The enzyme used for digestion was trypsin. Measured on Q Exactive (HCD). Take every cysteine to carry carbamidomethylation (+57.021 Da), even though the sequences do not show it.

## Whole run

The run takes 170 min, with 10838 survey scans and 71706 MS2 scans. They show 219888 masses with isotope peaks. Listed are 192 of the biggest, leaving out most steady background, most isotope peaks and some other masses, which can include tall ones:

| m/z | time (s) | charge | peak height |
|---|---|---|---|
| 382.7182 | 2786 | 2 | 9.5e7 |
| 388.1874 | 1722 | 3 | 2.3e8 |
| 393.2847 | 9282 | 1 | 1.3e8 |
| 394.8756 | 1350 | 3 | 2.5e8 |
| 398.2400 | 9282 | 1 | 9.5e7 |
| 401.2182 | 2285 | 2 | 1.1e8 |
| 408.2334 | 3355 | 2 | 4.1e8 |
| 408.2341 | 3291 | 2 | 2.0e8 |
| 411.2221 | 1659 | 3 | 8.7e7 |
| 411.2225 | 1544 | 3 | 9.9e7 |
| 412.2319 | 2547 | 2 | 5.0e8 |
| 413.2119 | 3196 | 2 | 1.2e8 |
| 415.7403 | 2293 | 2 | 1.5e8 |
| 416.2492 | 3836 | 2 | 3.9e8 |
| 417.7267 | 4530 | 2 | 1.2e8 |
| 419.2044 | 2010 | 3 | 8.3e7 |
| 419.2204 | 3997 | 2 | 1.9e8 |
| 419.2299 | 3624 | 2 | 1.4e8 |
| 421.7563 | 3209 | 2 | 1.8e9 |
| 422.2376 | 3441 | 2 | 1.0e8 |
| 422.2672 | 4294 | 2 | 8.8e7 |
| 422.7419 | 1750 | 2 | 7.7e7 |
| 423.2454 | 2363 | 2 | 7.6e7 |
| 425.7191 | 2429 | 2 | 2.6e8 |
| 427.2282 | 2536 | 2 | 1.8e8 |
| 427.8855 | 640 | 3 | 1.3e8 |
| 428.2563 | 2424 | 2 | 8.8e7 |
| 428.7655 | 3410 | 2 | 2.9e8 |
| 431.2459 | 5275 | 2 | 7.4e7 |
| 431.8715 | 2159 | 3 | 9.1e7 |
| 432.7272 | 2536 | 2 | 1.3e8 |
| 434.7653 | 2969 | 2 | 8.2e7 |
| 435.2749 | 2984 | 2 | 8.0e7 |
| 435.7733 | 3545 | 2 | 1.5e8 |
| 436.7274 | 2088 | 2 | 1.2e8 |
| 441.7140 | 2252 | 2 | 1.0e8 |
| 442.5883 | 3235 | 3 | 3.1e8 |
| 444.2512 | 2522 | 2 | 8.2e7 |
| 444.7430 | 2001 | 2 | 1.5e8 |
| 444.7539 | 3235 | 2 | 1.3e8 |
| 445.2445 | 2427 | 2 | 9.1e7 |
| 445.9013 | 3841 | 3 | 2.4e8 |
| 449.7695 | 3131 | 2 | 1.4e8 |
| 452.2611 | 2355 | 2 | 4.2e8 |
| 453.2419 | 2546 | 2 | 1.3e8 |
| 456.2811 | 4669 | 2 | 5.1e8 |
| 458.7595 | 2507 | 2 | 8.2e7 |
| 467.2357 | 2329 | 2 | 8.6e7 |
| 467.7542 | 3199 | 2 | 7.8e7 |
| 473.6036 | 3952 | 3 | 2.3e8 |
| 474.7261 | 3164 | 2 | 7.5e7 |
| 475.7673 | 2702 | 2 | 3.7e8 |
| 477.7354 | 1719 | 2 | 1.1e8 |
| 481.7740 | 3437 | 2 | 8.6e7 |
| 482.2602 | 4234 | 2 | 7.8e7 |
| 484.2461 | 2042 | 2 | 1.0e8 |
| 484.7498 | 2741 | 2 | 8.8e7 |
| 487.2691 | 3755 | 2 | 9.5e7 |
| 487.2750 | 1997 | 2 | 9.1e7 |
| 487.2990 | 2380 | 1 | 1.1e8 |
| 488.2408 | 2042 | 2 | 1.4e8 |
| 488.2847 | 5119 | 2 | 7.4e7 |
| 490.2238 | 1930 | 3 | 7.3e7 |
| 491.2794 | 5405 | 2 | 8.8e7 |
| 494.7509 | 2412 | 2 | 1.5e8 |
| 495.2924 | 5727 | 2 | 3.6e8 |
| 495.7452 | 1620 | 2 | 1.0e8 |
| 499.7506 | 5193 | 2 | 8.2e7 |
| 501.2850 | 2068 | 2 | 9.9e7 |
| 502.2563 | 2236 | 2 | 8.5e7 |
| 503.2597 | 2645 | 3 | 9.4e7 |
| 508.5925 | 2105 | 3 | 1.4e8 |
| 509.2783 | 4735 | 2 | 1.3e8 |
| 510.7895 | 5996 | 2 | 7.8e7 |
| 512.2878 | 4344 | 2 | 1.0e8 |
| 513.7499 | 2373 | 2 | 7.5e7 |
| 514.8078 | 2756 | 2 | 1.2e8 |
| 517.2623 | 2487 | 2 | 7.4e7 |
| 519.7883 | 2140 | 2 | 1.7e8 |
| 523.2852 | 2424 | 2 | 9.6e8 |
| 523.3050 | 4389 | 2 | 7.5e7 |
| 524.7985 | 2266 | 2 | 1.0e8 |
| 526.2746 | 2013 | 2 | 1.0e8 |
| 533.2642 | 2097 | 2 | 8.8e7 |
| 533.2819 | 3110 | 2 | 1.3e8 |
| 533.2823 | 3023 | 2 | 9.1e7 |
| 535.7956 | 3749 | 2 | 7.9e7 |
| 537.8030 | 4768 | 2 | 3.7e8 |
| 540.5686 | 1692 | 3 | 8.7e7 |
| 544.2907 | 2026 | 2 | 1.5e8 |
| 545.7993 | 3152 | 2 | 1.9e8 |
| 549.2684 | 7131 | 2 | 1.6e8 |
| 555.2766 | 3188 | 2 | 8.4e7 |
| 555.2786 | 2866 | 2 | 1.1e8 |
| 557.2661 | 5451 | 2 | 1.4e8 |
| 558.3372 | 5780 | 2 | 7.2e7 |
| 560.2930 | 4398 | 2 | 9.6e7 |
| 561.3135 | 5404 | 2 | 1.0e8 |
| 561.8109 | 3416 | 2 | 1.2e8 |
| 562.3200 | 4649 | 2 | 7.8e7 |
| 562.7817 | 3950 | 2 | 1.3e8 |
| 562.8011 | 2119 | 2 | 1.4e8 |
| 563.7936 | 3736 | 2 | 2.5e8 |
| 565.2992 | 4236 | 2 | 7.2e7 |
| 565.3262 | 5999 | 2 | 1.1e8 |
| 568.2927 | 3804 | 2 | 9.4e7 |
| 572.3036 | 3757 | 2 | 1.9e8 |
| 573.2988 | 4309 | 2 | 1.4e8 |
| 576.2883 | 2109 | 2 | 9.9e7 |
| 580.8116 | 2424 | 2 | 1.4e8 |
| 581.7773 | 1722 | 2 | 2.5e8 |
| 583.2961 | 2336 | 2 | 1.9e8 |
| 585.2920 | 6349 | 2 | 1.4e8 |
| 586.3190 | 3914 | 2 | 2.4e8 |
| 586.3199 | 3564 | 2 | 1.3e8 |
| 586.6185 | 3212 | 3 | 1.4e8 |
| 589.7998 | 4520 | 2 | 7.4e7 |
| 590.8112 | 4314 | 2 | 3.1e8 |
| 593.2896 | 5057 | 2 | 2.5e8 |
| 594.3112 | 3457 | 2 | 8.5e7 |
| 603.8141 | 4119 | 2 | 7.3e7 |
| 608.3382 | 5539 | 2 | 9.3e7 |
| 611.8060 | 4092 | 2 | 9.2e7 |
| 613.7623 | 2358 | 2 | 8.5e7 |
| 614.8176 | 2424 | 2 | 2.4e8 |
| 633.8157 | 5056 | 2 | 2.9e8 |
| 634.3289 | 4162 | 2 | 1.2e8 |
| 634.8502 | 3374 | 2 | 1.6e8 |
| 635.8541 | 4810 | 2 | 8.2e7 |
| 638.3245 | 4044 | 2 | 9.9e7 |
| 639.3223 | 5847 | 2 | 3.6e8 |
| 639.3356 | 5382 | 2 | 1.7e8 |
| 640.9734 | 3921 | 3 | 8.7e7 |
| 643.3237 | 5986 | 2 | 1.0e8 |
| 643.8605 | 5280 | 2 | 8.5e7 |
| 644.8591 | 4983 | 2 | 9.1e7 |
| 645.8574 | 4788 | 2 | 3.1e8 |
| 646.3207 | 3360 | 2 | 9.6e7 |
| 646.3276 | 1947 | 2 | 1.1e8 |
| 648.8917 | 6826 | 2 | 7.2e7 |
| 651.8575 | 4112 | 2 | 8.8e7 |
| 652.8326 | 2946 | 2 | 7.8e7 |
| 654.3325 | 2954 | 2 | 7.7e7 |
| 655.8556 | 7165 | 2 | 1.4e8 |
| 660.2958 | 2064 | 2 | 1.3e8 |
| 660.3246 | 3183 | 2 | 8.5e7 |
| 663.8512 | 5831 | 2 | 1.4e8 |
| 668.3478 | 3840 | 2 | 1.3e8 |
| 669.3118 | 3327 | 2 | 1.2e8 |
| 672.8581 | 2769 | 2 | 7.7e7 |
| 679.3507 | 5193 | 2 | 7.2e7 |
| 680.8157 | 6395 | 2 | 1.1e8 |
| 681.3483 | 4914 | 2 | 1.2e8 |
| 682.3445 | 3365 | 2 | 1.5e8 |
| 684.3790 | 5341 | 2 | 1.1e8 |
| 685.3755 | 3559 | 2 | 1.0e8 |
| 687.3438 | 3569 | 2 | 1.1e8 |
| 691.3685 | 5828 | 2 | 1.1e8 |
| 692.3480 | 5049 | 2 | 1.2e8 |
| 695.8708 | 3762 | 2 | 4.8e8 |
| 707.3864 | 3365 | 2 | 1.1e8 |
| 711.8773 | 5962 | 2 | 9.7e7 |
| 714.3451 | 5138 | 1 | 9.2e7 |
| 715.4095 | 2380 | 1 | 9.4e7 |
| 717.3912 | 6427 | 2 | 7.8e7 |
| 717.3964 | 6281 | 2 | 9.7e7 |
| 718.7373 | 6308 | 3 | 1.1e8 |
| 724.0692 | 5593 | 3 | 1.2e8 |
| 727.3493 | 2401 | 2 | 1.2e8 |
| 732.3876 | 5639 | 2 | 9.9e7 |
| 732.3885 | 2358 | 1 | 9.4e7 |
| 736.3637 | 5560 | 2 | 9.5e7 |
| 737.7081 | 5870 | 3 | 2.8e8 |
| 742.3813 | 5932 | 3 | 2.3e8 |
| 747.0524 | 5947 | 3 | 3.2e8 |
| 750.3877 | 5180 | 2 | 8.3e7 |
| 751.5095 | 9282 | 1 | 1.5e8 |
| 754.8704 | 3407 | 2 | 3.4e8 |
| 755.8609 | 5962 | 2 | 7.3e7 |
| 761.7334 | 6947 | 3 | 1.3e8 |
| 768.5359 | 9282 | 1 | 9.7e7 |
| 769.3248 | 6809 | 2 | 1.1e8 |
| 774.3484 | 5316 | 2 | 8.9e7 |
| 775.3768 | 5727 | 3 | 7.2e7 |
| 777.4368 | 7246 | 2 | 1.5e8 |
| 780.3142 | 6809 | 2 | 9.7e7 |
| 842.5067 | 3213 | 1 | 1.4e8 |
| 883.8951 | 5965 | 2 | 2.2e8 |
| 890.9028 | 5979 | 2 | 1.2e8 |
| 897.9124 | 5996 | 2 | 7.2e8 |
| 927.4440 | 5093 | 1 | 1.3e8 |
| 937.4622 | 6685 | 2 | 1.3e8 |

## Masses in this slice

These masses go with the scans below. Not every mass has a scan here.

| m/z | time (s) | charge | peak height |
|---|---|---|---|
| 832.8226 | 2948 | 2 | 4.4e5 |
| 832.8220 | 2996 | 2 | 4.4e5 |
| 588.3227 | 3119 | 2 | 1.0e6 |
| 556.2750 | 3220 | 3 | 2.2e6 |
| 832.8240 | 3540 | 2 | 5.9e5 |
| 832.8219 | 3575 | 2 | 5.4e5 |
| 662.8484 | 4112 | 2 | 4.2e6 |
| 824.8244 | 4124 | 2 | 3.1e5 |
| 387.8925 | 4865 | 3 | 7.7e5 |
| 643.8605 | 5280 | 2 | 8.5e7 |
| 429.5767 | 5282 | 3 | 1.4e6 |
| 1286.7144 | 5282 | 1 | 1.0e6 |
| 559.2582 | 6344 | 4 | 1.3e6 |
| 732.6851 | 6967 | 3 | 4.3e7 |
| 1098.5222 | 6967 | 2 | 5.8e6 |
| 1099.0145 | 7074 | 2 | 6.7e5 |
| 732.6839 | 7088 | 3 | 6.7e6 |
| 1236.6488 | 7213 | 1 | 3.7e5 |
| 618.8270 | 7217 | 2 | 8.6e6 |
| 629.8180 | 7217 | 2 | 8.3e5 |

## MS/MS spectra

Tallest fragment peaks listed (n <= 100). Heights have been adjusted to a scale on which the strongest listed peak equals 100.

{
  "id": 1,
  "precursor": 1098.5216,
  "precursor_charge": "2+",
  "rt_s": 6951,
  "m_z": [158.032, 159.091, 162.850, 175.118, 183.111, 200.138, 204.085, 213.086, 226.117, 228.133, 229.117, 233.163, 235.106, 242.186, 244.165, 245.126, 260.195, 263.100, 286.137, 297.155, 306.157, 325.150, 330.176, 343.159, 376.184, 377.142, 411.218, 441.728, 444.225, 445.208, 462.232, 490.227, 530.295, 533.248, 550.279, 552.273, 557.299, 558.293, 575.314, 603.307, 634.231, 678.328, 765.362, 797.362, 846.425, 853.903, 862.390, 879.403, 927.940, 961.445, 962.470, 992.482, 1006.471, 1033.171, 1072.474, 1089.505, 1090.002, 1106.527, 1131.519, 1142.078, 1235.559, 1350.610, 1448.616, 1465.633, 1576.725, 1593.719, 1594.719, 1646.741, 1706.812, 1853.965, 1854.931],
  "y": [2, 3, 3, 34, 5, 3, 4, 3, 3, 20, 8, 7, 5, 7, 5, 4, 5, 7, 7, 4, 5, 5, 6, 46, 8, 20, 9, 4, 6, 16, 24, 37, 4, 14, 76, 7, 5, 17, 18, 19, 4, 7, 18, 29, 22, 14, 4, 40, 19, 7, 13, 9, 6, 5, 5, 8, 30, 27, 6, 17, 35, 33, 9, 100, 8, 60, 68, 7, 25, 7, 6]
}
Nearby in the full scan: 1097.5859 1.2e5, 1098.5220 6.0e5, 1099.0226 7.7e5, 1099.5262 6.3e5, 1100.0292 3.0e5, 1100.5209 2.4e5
Ion assignments: 175.118 y1+ +R, 306.157 y2+ +M, 550.279 y4+ +PF, 678.328 y5+ +Q, 765.362 y6+ +S, 879.403 y7+ +N, 992.482 y8+ +I, 1106.527 y9+ +N, 1235.559 y10+ +E, 1350.610 y11+ +D, 1465.633 y12+ +D, 1593.719 y13+ +K, 797.362 y13++, 1706.812 y14+ +L, 853.903 y14++, 228.133 b3+ +GGL, 343.159 b4+ +D, 490.227 b5+ +F, 603.307 b6+ +L, 846.425 b8+ +KD, 961.445 b9+ +D, 1646.741 b15+, 533.248 y4-NH3+, 862.390 y7-NH3+, 1448.616 y12-NH3+, 1576.725 y13-NH3+, 325.150 b4-H2O+, 1072.474 b10-H2O+, 200.138 a3+, 462.232 a5+, 575.314 a6+, 1089.505 parent-H2O++, 1090.002 parent-NH3++, 226.117 int(QP), 229.117 int(LD), 235.106 int(DF-CO), 242.186 int(LK), 245.126 int(PF), 263.100 int(DF), 286.137 int(GLD), 376.184 int(LDF), 1594.719 y13+ iso1
Likeliest peptide: GGLDFLKDDENINSQPFMR - 99%

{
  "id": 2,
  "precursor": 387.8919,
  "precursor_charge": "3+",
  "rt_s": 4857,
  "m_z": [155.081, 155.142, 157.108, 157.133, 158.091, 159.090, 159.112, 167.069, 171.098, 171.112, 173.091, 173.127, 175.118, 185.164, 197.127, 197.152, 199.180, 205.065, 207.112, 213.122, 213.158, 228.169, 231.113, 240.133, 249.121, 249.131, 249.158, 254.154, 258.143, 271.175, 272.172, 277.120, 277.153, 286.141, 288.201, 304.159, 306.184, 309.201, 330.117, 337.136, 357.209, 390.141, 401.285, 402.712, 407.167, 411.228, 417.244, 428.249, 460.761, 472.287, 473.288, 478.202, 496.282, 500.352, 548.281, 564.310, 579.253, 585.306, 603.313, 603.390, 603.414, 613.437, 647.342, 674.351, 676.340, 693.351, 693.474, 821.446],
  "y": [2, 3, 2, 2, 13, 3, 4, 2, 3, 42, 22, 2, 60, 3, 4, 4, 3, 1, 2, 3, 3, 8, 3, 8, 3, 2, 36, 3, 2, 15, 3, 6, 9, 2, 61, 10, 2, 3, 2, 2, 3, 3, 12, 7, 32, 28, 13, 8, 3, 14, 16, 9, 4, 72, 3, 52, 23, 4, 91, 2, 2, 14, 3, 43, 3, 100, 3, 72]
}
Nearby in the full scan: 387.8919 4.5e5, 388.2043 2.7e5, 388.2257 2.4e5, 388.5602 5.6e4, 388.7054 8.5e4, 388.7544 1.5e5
Ion assignments: 175.118 y1+ +R, 288.201 y2+ +L, 417.244 y3+ +E, 564.310 y4+ +F, 693.351 y5+ +E, 821.446 y6+ +K, 411.228 y6++, 460.761 y7++ +V, 496.282 y8++ +A, 171.112 b2+ +GL, 157.108 y1-H2O+, 158.091 y1-NH3+, 271.175 y2-NH3+, 402.712 y6-NH3++, 228.169 int(VK), 240.133 int(KE-H2O), 258.143 int(KE), 357.209 int(VKE), 428.249 int(AVKE)
Likeliest peptide: GLAVKEFELR - 99%

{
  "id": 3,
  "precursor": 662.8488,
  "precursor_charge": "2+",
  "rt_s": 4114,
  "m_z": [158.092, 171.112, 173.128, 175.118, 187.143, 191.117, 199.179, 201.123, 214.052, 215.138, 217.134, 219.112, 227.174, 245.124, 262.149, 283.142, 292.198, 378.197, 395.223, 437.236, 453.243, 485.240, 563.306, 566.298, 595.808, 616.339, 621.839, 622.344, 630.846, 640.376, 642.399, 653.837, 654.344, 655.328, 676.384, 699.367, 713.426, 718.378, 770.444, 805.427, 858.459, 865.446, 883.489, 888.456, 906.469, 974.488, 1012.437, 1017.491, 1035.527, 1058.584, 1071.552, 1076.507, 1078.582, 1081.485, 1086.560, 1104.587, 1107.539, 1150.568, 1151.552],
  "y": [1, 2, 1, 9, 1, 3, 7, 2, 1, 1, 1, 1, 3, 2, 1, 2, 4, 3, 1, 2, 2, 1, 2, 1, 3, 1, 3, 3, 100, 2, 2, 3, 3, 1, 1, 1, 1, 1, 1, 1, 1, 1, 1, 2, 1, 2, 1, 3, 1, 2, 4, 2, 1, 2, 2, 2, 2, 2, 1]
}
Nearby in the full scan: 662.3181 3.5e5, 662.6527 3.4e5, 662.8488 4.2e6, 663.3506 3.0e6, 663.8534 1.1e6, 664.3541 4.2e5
Ion assignments: 175.118 y1+ +R, 262.149 y2+ +S, 713.426 y7+, 227.174 b2+ +LI, 378.197 b3+ +E[Cation:Na], 1150.568 b11+, 158.092 y1-NH3+, 245.124 y2-NH3+, 883.489 y9-CH4SO+, 1081.485 y10-NH3+, 199.179 a2+, 630.846 parent-CH4SO++, 653.837 parent-H2O++, 654.344 parent-H2O++ iso1
Likeliest peptide: LIESM[Oxidation]APGIISR with a sodium ion in place of a proton (+21.982 Da); the site is not settled - 75%

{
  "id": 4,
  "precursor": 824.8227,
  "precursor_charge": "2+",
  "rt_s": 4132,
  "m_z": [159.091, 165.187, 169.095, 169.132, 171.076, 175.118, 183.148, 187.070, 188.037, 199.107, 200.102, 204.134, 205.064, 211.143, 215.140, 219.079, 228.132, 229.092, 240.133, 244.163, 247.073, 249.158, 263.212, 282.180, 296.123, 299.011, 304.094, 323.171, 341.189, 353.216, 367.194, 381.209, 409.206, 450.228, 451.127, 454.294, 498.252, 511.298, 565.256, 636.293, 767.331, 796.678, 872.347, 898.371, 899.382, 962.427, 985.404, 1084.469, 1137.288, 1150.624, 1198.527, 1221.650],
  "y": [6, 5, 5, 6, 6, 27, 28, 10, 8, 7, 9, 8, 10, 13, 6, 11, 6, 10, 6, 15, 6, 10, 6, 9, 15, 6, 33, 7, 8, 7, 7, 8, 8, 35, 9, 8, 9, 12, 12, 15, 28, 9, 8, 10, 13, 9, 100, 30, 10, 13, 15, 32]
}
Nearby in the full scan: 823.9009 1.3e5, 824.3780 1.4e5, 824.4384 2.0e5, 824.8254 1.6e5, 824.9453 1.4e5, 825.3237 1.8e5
Ion assignments: 175.118 y1+ +R, 450.228 y4+ +STS, 565.256 y5+ +D, 636.293 y6+ +A, 767.331 y7+ +M, 898.371 y8+ +M, 985.404 y9+ +S, 1084.469 y10+ +V, 247.073 b2+ +DM, 304.094 b3+ +G, 451.127 b4+ +M[Oxidation], 219.079 a2+, 187.070 int(AD), 205.064 int(GM[Oxidation])
Likeliest peptide: DMGM[Oxidation]NVSMMADSTSR - 99%

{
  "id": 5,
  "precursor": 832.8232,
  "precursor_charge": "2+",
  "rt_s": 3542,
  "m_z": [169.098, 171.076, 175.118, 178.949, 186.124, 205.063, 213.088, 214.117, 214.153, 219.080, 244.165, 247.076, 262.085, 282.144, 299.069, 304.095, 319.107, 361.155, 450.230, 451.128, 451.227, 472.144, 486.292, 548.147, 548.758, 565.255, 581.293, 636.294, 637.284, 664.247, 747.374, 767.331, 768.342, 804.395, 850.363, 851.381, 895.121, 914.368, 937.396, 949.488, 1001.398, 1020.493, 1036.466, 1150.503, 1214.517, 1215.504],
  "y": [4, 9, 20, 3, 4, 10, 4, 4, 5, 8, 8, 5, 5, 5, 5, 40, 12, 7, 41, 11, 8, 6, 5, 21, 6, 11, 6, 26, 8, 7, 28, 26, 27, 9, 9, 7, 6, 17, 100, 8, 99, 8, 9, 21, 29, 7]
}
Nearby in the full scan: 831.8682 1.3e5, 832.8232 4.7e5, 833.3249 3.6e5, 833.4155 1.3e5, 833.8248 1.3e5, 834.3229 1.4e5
Against scan 4, this peptide measures about 16.00 Da heavier. Shared peaks include that scan's b2+, b3+, b4+, y1+, y4+, y5+, y6+ and y7+. Shifted by that mass: scan 4's y8+ to 914.368, y9+ to 1001.398.
Ion assignments: 175.118 y1+ +R, 450.230 y4+ +STS, 565.255 y5+ +D, 636.294 y6+ +A, 767.331 y7+ +M, 914.368 y8+ +M[Oxidation], 1001.398 y9+ +S, 1214.517 y11+ +NV, 247.076 b2+ +DM, 304.095 b3+ +G, 451.128 b4+ +M[Oxidation], 664.247 b6+ +NV, 937.396 y9-CH4SO+, 1036.466 y10-CH4SO+, 548.147 b5-NH3+, 219.080 a2+, 186.124 int(NV-CO), 205.063 int(GM[Oxidation]), 214.117 int(NV), 262.085 int(M[Oxidation]N), 319.107 int(GM[Oxidation]N), 361.155 int(M[Oxidation]NV)
Likeliest peptide: DMGM[Oxidation]NVSM[Oxidation]MADSTSR - 95%

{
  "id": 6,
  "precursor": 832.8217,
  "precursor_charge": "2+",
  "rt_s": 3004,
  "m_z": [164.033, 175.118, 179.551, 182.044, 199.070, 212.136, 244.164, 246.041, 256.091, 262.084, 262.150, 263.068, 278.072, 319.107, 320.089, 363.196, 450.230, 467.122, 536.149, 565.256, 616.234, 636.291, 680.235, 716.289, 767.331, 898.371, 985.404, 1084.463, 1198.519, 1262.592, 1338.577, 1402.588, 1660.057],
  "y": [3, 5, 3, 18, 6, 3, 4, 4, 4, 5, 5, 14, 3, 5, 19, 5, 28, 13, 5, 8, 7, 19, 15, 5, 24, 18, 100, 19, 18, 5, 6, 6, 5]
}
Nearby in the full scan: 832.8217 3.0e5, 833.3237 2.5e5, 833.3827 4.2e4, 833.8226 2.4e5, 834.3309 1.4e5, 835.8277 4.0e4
The same precursor as scan 5, but 9 min earlier. A modification may sit on another residue here, which would move the fragments between the two sites. Recurring here: that scan's y1+, y4+, y5+, y6+ and y7+.
Ion assignments: 175.118 y1+ +R, 262.150 y2+ +S, 363.196 y3+ +T, 450.230 y4+ +S, 565.256 y5+ +D, 636.291 y6+ +A, 767.331 y7+ +M, 898.371 y8+ +M, 985.404 y9+ +S, 1084.463 y10+ +V, 1198.519 y11+ +N, 263.068 b2+ +DM[Oxidation], 320.089 b3+ +G, 467.122 b4+ +M[Oxidation], 680.235 b6+ +NV, 1338.577 y13-CH4SO+, 199.070 b2-CH4SO+, 256.091 b3-CH4SO+, 616.234 b6-CH4SO+, 262.084 int(M[Oxidation]N), 319.107 int(GM[Oxidation]N)
Likeliest peptide: DM[Oxidation]GM[Oxidation]NVSMMADSTSR - 99%

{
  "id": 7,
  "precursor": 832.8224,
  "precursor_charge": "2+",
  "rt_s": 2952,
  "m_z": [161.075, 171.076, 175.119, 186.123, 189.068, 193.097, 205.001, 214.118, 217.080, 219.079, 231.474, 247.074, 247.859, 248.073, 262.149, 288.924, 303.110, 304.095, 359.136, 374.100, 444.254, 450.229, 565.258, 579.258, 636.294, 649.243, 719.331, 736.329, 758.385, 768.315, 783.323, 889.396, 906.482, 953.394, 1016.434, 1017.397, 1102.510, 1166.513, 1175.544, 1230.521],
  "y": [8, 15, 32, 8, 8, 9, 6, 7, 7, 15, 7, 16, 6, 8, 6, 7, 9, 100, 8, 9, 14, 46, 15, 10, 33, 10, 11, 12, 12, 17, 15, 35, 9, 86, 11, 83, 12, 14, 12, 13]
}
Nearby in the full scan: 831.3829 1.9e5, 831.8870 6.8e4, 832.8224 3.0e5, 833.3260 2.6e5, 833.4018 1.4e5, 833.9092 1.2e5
The same precursor as scan 6. A modification may sit on another residue here, which would move the fragments between the two sites. The peaks in common include scan 6's y1+, y2+, y4+, y5+ and y6+.
Ion assignments: 175.119 y1+ +R, 262.149 y2+ +S, 450.229 y4+ +ST, 565.258 y5+ +D, 636.294 y6+ +A, 783.323 y7+ +M[Oxidation], 1017.397 y9+ +SM[Oxidation], 1230.521 y11+ +NV, 247.074 b2+ +DM, 304.095 b3+ +G, 719.331 y7-CH4SO+, 953.394 y9-CH4SO+, 1166.513 y11-CH4SO+, 219.079 a2+, 161.075 int(MG-CO), 186.123 int(NV-CO), 189.068 int(MG), 214.118 int(NV), 303.110 int(GMN)
Likeliest peptide: DMGMNVSM[Oxidation]M[Oxidation]ADSTSR - 99%

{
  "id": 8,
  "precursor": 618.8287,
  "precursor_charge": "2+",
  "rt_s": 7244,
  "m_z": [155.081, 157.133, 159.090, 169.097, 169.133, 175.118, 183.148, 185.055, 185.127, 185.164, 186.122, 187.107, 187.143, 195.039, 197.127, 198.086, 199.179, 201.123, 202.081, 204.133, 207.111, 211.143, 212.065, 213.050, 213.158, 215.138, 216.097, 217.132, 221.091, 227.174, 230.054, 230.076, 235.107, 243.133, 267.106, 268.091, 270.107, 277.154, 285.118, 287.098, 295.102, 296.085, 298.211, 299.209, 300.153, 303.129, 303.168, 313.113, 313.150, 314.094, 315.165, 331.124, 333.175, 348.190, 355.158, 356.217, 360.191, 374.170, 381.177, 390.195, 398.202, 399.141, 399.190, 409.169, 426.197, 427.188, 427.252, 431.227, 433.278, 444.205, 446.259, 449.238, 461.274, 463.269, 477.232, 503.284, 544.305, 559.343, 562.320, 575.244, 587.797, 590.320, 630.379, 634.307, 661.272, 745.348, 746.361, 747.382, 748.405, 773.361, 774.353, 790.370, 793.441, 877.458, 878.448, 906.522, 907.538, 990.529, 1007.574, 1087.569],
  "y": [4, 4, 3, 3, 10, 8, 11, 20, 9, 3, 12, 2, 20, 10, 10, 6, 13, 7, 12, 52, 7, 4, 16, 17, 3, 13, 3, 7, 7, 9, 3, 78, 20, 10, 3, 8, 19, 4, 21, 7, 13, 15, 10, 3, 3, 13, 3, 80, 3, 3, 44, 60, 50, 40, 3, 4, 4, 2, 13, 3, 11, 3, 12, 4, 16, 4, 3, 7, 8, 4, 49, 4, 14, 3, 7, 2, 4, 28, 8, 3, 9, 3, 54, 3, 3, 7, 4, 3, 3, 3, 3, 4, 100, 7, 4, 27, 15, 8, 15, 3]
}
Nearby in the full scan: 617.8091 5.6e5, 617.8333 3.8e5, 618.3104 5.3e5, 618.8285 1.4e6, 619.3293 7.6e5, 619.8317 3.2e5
Ion assignments: 204.133 y2+ +GK, 333.175 y3+ +E, 446.259 y4+ +I, 559.343 y5+ +L, 630.379 y6+ +A, 793.441 y7+ +Y, 906.522 y8+ +L, 1007.574 y9+ +T, 230.076 b2+ +DN, 331.124 b3+ +T, 444.205 b4+ +L, 186.122 y2-H2O+, 187.107 y2-NH3+, 315.165 y3-H2O+, 212.065 b2-H2O+, 213.050 b2-NH3+, 313.113 b3-H2O+, 314.094 b3-NH3+, 426.197 b4-H2O+, 202.081 a2+, 303.129 a3+, 157.133 int(AL-CO), 185.127 int(AL), 187.143 int(TL-CO), 197.127 int(TL-H2O), 198.086 int(NT-H2O), 199.179 int(LI-CO), 207.111 int(YA-CO), 215.138 int(TL), 216.097 int(NT), 227.174 int(LI), 235.107 int(YA), 243.133 int(IE), 277.154 int(LY), 298.211 int(ALI), 300.153 int(IEG), 348.190 int(LYA), 356.217 int(LIE), 427.252 int(ALIE), 449.238 int(TLYA), 461.274 int(LYAL)
Likeliest peptide: DNTLYALIEGK - 99%

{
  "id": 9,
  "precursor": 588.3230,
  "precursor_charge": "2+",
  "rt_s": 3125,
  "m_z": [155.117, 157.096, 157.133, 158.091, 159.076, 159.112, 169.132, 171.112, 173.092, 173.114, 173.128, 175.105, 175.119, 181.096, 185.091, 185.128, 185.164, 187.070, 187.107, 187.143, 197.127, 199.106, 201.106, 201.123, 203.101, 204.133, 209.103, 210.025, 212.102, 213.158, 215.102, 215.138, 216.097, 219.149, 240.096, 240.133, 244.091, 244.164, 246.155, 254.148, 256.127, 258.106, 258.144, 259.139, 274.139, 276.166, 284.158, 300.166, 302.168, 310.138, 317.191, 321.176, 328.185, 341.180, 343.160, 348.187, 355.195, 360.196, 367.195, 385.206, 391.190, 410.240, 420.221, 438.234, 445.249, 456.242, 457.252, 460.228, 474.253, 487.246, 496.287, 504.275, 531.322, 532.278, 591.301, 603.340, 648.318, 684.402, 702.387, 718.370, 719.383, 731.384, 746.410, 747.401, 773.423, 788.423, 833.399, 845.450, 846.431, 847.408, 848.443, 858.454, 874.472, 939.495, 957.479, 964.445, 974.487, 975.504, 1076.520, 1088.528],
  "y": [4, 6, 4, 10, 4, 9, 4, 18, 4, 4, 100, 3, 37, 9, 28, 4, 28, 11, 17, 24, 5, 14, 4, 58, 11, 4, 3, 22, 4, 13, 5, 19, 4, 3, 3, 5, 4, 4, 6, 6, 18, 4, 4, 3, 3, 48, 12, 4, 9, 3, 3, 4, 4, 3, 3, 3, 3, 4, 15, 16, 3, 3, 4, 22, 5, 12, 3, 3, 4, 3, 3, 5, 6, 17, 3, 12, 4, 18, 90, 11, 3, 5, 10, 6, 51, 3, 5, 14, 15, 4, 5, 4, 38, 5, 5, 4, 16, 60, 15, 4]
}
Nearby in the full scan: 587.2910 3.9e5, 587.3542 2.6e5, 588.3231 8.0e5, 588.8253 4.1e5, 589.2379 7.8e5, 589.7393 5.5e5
Ion assignments: 175.119 y1+ +R, 246.155 y2+ +A, 317.191 y3+ +A, 445.249 y4+ +Q, 532.278 y5+ +S, 702.387 y7+ +IG, 773.423 y8+ +A, 874.472 y9+ +T, 975.504 y10+ +T, 201.123 b2+ +SL, 302.168 b3+ +T, 474.253 b5+ +TA, 731.384 b8+ +IGS, 158.091 y1-NH3+, 300.166 y3-NH3+, 284.158 b3-H2O+, 385.206 b4-H2O+, 456.242 b5-H2O+, 173.128 a2+, 157.133 int(AI-CO), 171.112 int(IG), 173.092 int(TA), 175.105 int(TT-CO), 185.091 int(TT-H2O), 185.128 int(AI), 187.143 int(LT-CO), 197.127 int(LT-H2O), 203.101 int(TT), 215.138 int(LT), 216.097 int(SQ), 240.133 int(IGS-H2O), 256.127 int(TTA-H2O), 258.144 int(IGS), 274.139 int(TTA)
Likeliest peptide: SLTTAIGSQAAR - 99%

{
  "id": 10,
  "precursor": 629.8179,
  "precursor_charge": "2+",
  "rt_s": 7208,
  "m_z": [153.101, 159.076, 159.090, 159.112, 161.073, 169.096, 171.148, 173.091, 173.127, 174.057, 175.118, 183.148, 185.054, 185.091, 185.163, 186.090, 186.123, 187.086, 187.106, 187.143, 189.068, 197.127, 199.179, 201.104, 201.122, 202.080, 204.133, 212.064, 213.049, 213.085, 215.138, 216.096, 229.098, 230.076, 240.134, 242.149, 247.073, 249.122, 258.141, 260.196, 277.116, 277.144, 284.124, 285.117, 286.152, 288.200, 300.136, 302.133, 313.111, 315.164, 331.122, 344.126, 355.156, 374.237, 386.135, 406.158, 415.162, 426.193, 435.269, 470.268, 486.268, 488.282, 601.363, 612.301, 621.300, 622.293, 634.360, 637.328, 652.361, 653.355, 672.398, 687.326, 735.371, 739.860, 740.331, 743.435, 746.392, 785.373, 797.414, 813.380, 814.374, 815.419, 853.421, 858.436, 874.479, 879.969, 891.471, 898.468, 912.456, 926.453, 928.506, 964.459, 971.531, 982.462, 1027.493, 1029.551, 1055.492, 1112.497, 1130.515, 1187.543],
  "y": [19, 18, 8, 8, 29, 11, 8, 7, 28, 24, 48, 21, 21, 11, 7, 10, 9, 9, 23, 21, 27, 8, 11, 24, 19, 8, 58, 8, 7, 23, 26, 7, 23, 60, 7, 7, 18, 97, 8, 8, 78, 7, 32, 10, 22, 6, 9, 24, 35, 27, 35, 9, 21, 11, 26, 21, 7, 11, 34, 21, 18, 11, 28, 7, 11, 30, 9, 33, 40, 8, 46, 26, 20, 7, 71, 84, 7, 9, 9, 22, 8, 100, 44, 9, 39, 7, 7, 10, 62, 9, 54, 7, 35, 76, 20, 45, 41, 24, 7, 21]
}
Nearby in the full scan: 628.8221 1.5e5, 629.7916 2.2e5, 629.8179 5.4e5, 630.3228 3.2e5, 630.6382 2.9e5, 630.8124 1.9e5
Compared with scan 8, the neutral mass is about 21.98 Da heavier. Shared peaks include scan 8's b2+, b3+ and y2+. Shifted by that mass: that scan's y3+ to 355.156, y6+ to 652.361, y7+ to 815.419, y8+ to 928.506, y9+ to 1029.551.
Ion assignments: 204.133 y2+ +GK, 355.156 y3+ +E[Cation:Na], 652.361 y6+ +ALI, 815.419 y7+ +Y, 928.506 y8+ +L, 1029.551 y9+ +T, 230.076 b2+ +DN, 331.122 b3+ +T, 1055.492 b9+, 186.123 y2-H2O+, 187.106 y2-NH3+, 797.414 y7-H2O+, 212.064 b2-H2O+, 213.049 b2-NH3+, 313.111 b3-H2O+, 426.193 b4-H2O+, 202.080 a2+, 1027.493 a9+, 621.300 parent-NH3++
Likeliest peptide: DNTLYALIEGK plus a sodium ion in place of a proton (+21.982 Da), site not determined - 90%

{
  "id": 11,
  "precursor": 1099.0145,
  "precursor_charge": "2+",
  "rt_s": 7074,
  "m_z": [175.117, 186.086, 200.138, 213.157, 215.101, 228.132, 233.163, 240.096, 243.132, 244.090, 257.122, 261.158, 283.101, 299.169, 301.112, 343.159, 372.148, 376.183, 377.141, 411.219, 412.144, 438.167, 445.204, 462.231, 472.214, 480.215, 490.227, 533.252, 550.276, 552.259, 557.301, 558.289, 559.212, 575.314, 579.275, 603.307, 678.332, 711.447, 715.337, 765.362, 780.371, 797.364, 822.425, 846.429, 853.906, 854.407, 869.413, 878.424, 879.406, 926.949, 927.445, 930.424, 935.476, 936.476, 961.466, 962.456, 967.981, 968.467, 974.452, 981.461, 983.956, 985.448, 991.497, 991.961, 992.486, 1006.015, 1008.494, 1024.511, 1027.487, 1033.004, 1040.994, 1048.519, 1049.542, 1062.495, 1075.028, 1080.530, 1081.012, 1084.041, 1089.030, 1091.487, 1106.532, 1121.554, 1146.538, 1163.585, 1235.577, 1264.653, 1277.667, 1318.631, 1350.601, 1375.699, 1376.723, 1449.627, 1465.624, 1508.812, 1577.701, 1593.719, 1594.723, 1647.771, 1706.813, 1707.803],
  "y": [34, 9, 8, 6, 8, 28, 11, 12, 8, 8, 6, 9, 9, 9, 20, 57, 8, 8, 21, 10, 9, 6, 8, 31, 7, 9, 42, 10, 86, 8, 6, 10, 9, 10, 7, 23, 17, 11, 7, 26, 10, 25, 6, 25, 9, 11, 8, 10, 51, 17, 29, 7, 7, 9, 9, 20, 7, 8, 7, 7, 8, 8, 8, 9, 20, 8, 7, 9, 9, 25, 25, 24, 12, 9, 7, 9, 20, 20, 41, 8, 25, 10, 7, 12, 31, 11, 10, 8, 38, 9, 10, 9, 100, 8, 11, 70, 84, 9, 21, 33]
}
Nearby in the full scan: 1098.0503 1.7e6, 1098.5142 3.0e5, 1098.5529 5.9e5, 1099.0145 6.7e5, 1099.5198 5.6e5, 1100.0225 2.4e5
Ion assignments: 175.117 y1+ +R, 550.276 y4+ +PFM, 678.332 y5+ +Q, 765.362 y6+ +S, 879.406 y7+ +N, 992.486 y8+ +I, 1106.532 y9+ +N, 1235.577 y10+ +E, 1350.601 y11+ +D, 1465.624 y12+ +D, 1593.719 y13+ +K, 797.364 y13++, 1706.813 y14+ +L, 853.906 y14++, 927.445 y15++ +F, 228.132 b3+ +GGL, 343.159 b4+ +D, 490.227 b5+ +F, 603.307 b6+ +L, 846.429 b8+ +KD, 961.466 b9+ +D, 533.252 y4-NH3+, 472.214 b5-H2O+, 200.138 a3+, 462.231 a5+, 575.314 a6+, 233.163 int(FL-CO), 244.090 int(EN), 261.158 int(FL), 376.183 int(LDF), 854.407 y14++ iso1, 1594.723 y13+ iso1, 1707.803 y14+ iso1
Likeliest peptide: GGLDFLKDDENINSQPFMR at M+1 - 90%

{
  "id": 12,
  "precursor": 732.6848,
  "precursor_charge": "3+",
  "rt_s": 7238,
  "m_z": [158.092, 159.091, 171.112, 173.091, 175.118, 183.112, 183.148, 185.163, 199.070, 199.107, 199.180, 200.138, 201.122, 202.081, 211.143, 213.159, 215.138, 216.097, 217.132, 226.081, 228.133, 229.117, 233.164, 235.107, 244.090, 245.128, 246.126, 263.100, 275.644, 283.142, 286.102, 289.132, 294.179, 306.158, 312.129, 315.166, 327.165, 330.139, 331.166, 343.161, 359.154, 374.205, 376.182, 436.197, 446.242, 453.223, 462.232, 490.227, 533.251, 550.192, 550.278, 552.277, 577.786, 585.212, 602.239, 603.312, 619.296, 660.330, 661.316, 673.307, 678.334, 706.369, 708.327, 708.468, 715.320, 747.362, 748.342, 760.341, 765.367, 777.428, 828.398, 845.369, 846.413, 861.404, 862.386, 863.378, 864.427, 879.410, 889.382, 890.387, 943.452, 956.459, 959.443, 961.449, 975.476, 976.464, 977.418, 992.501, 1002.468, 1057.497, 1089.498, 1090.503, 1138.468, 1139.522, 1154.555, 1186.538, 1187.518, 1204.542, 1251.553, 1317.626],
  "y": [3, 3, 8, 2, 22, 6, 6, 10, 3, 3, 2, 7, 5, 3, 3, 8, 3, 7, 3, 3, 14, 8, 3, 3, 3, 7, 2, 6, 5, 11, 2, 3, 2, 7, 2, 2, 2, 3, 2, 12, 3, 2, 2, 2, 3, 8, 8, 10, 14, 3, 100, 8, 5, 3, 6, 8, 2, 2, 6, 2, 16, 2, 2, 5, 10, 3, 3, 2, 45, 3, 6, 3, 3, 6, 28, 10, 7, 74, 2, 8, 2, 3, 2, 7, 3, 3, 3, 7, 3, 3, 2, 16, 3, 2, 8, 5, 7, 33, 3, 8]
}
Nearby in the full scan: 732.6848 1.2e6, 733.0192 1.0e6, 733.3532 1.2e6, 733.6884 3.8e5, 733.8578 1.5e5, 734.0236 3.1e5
The same neutral mass as scan 1, at another charge, but 5 min later. The peaks in common include that scan's b9+, y1+, y2+, y4+, y5+, y6+, y7+ and y8+.
Ion assignments: 175.118 y1+ +R, 306.158 y2+ +M, 453.223 y3+ +F, 550.278 y4+ +P, 275.644 y4++, 678.334 y5+ +Q, 765.367 y6+ +S, 879.410 y7+ +N, 992.501 y8+ +I, 228.133 b3+ +GGL, 343.161 b4+ +D, 490.227 b5+ +F, 603.312 b6+ +L, 961.449 b9+ +KDD, 1090.503 b10+ +E, 1204.542 b11+ +N, 1317.626 b12+ +I, 158.092 y1-NH3+, 289.132 y2-NH3+, 436.197 y3-NH3+, 533.251 y4-NH3+, 661.316 y5-NH3+, 747.362 y6-H2O+, 748.342 y6-NH3+, 861.404 y7-H2O+, 862.386 y7-NH3+, 975.476 y8-NH3+, 943.452 b9-H2O+, 1186.538 b11-H2O+, 1187.518 b11-NH3+, 200.138 a3+, 315.166 a4+, 462.232 a5+, 171.112 int(GL), 201.122 int(LD-CO), 202.081 int(NS), 216.097 int(SQ), 217.132 int(PF-CO), 226.081 int(EN-H2O), 229.117 int(LD), 235.107 int(DF-CO), 244.090 int(EN), 245.128 int(PF), 263.100 int(DF), 312.129 int(NSQ-H2O), 330.139 int(NSQ), 359.154 int(KDD), 376.182 int(LDF)
Likeliest peptide: GGLDFLKDDENINSQPFMR - 99%

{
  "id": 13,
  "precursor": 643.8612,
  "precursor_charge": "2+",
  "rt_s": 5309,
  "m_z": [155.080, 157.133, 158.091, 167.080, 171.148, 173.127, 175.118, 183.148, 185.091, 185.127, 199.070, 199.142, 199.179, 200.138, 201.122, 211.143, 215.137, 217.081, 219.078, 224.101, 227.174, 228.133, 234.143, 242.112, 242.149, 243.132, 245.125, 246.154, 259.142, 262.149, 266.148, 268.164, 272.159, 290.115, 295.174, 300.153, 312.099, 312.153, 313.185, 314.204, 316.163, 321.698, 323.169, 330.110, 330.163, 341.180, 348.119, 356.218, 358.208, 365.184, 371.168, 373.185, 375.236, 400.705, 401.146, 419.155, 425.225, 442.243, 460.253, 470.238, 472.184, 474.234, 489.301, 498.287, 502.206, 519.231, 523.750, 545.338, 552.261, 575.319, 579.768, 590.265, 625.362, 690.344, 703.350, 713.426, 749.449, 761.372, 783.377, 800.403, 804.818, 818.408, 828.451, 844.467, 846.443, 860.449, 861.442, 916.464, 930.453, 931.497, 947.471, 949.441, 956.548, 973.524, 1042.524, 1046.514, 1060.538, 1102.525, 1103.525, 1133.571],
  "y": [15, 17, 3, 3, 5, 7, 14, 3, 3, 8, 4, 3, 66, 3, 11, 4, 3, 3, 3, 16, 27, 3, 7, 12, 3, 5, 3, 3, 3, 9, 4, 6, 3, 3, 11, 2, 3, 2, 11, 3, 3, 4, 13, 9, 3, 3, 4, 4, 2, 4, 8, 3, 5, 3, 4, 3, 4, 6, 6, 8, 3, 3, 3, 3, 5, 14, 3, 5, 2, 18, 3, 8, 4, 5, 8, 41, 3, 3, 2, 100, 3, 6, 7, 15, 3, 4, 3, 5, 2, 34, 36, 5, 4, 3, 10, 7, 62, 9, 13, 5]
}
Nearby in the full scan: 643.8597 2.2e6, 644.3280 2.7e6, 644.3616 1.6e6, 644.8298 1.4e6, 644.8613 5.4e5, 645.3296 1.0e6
Ion assignments: 175.118 y1+ +R, 262.149 y2+ +S, 375.236 y3+ +I, 545.338 y5+ +GI, 321.698 y6++ +P, 713.426 y7+ +A, 844.467 y8+ +M, 931.497 y9+ +S, 1060.538 y10+ +E, 227.174 b2+ +LI, 356.218 b3+ +E, 158.091 y1-NH3+, 245.125 y2-NH3+, 358.208 y3-NH3+, 625.362 y6-NH3+, 313.185 y6-NH3++, 1042.524 y10-H2O+, 199.179 a2+, 268.164 int(PGI), 290.115 int(SMA), 312.153 int(IES-H2O), 314.204 int(IIS), 330.110 int(ESM-H2O), 330.163 int(IES), 348.119 int(ESM), 419.155 int(ESMA)
Likeliest peptide: LIESMAPGIISR - 99%
Further peaks fit a co-eluting peptide: GPSVFPLAPCSR (2+, m/z 644.33): 155.080 b2+, 242.112 b3+, 341.180 b4+, 519.231 y4+, 590.265 y5+, 703.350 y6+, 800.403 y7+, 947.471 y8+, 1133.571 y10+

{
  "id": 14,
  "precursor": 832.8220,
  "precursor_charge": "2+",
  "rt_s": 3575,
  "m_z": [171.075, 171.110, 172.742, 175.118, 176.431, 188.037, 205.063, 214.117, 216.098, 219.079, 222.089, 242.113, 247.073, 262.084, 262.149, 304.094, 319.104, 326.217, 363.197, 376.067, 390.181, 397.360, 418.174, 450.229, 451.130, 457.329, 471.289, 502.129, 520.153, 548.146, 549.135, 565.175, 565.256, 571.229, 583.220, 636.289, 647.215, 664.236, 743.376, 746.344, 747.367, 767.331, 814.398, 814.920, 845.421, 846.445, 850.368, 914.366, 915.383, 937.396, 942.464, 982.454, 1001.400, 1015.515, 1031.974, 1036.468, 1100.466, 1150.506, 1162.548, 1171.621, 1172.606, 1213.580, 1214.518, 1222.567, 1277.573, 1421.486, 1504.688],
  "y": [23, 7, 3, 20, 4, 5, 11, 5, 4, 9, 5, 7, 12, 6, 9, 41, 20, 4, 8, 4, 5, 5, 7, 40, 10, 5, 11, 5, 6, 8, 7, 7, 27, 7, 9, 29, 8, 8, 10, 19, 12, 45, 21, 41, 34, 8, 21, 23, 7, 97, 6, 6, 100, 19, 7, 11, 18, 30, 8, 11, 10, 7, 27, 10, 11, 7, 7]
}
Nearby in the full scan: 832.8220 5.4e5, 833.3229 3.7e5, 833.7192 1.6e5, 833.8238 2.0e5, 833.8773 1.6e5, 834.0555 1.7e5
The same precursor as scan 6, but 10 min later. A modification may sit on another residue here, which would move the fragments between the two sites. Recurring here: that scan's y1+, y2+, y3+, y4+, y5+, y6+ and y7+.
Ion assignments: 175.118 y1+ +R, 262.149 y2+ +S, 363.197 y3+ +T, 450.229 y4+ +S, 565.256 y5+ +D, 636.289 y6+ +A, 767.331 y7+ +M, 914.366 y8+ +M[Oxidation], 1001.400 y9+ +S, 1100.466 y10+ +V, 1214.518 y11+ +N, 247.073 b2+ +DM, 304.094 b3+ +G, 451.130 b4+ +M[Oxidation], 565.175 b5+ +N, 664.236 b6+ +V, 850.368 y8-CH4SO+, 937.396 y9-CH4SO+, 1036.468 y10-CH4SO+, 1150.506 y11-CH4SO+, 548.146 b5-NH3+, 647.215 b6-NH3+, 219.079 a2+, 205.063 int(GM[Oxidation]), 214.117 int(NV), 262.084 int(M[Oxidation]N), 319.104 int(GM[Oxidation]N), 418.174 int(GM[Oxidation]NV)
Likeliest peptide: DMGM[Oxidation]NVSM[Oxidation]MADSTSR - 98%

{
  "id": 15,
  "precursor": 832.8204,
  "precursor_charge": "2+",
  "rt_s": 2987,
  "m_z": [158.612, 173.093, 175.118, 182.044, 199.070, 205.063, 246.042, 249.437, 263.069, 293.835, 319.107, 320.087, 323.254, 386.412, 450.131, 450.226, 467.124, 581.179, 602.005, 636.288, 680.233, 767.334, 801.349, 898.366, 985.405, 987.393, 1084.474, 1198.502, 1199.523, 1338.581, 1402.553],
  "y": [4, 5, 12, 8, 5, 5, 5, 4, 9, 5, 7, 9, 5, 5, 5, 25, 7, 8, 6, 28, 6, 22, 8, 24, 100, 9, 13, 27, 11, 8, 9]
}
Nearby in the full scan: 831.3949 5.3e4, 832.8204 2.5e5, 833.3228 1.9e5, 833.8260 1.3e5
The same precursor as scan 6 and at about the same time. Recurring here: that scan's y1+, y4+, y6+, y7+, y8+, y9+, y10+ and y11+.
Ion assignments: 175.118 y1+ +R, 450.226 y4+ +STS, 636.288 y6+ +AD, 767.334 y7+ +M, 898.366 y8+ +M, 985.405 y9+ +S, 1084.474 y10+ +V, 1198.502 y11+ +N, 1402.553 y13+ +GM[Oxidation], 263.069 b2+ +DM[Oxidation], 320.087 b3+ +G, 467.124 b4+ +M[Oxidation], 581.179 b5+ +N, 680.233 b6+ +V, 199.070 b2-CH4SO+, 205.063 int(M[Oxidation]G), 319.107 int(GM[Oxidation]N)
Likeliest peptide: DM[Oxidation]GM[Oxidation]NVSMMADSTSR - 99%

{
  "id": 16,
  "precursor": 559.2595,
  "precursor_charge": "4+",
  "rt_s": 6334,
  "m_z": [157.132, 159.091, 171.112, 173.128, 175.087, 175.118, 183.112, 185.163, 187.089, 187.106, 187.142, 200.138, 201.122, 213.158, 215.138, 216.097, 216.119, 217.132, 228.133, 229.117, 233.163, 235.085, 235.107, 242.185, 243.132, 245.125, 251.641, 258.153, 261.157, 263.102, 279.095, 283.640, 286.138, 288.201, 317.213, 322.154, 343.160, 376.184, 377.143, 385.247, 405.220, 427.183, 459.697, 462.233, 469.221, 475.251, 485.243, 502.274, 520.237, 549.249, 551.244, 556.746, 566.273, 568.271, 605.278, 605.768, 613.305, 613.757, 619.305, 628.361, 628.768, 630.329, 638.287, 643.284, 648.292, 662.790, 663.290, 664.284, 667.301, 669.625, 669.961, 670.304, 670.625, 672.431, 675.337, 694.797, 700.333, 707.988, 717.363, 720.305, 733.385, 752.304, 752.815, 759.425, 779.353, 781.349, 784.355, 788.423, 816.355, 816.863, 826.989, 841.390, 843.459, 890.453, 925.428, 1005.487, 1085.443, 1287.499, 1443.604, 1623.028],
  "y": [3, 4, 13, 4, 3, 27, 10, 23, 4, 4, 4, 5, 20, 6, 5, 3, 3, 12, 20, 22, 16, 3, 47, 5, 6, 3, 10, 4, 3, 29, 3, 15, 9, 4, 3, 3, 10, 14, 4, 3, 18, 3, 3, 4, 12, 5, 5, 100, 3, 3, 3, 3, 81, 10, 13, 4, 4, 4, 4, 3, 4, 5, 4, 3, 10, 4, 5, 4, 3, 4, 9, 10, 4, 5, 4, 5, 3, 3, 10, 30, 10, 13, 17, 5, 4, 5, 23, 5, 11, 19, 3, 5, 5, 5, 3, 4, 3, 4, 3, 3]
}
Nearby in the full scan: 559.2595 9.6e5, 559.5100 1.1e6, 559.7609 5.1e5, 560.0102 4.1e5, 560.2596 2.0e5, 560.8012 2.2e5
Against scan 12, the neutral mass is about 37.98 Da heavier. The peaks in common include that scan's b3+, b4+ and y1+.
Ion assignments: 175.118 y1+ +R, 322.154 y2+ +M[Oxidation], 469.221 y3+ +F, 566.273 y4+ +P, 283.640 y4++, 694.797 y11++, 752.304 y12++ +D, 816.355 y13++ +K, 669.625 y16+++ +DFL, 228.133 b3+ +GGL, 343.160 b4+ +D, 556.746 b10++, 670.304 b12++ +NI, 258.153 y2-CH4SO+, 405.220 y3-CH4SO+, 502.274 y4-CH4SO+, 549.249 y4-NH3+, 251.641 y4-CH4SO++, 630.329 y5-CH4SO+, 717.363 y6-CH4SO+, 662.790 y11-CH4SO++, 720.305 y12-CH4SO++, 784.355 y13-CH4SO++, 200.138 a3+, 286.138 int(GLD), 376.184 int(LDF), 663.290 y11-CH4SO++ iso1, 816.863 y13++ iso1
Likeliest peptide: GGLDFLKDDENINSQPFM[Oxidation]R with a sodium ion in place of a proton (+21.982 Da) (unlocalised) - 90%

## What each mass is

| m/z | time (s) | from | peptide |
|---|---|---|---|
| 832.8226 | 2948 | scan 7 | DMGMNVSM[Oxidation]M[Oxidation]ADSTSR |
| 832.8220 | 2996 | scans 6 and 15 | DM[Oxidation]GM[Oxidation]NVSMMADSTSR |
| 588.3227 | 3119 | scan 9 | SLTTAIGSQAAR |
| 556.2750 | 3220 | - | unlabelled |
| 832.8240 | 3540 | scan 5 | DMGM[Oxidation]NVSM[Oxidation]MADSTSR |
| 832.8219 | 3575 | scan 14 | DMGM[Oxidation]NVSM[Oxidation]MADSTSR |
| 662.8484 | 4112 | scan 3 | LIESM[Oxidation]APGIISR + a sodium ion in place of a proton (+21.982 Da) (site open) (uncertain) |
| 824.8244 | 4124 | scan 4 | DMGM[Oxidation]NVSMMADSTSR |
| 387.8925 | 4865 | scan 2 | GLAVKEFELR |
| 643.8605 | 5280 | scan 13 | LIESMAPGIISR |
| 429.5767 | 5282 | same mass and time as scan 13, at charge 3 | LIESMAPGIISR |
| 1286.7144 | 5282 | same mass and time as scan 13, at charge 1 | LIESMAPGIISR |
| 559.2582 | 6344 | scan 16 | GGLDFLKDDENINSQPFM[Oxidation]R, carrying a sodium ion in place of a proton (+21.982 Da) at an undetermined site |
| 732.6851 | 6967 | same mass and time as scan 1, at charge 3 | GGLDFLKDDENINSQPFMR |
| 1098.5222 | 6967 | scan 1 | GGLDFLKDDENINSQPFMR |
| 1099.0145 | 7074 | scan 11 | GGLDFLKDDENINSQPFMR at M+1 |
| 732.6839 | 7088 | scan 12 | GGLDFLKDDENINSQPFMR |
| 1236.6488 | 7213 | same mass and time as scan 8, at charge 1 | DNTLYALIEGK |
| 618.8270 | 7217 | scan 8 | DNTLYALIEGK |
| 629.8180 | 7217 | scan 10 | DNTLYALIEGK and a sodium ion in place of a proton (+21.982 Da), position not fixed by the fragments |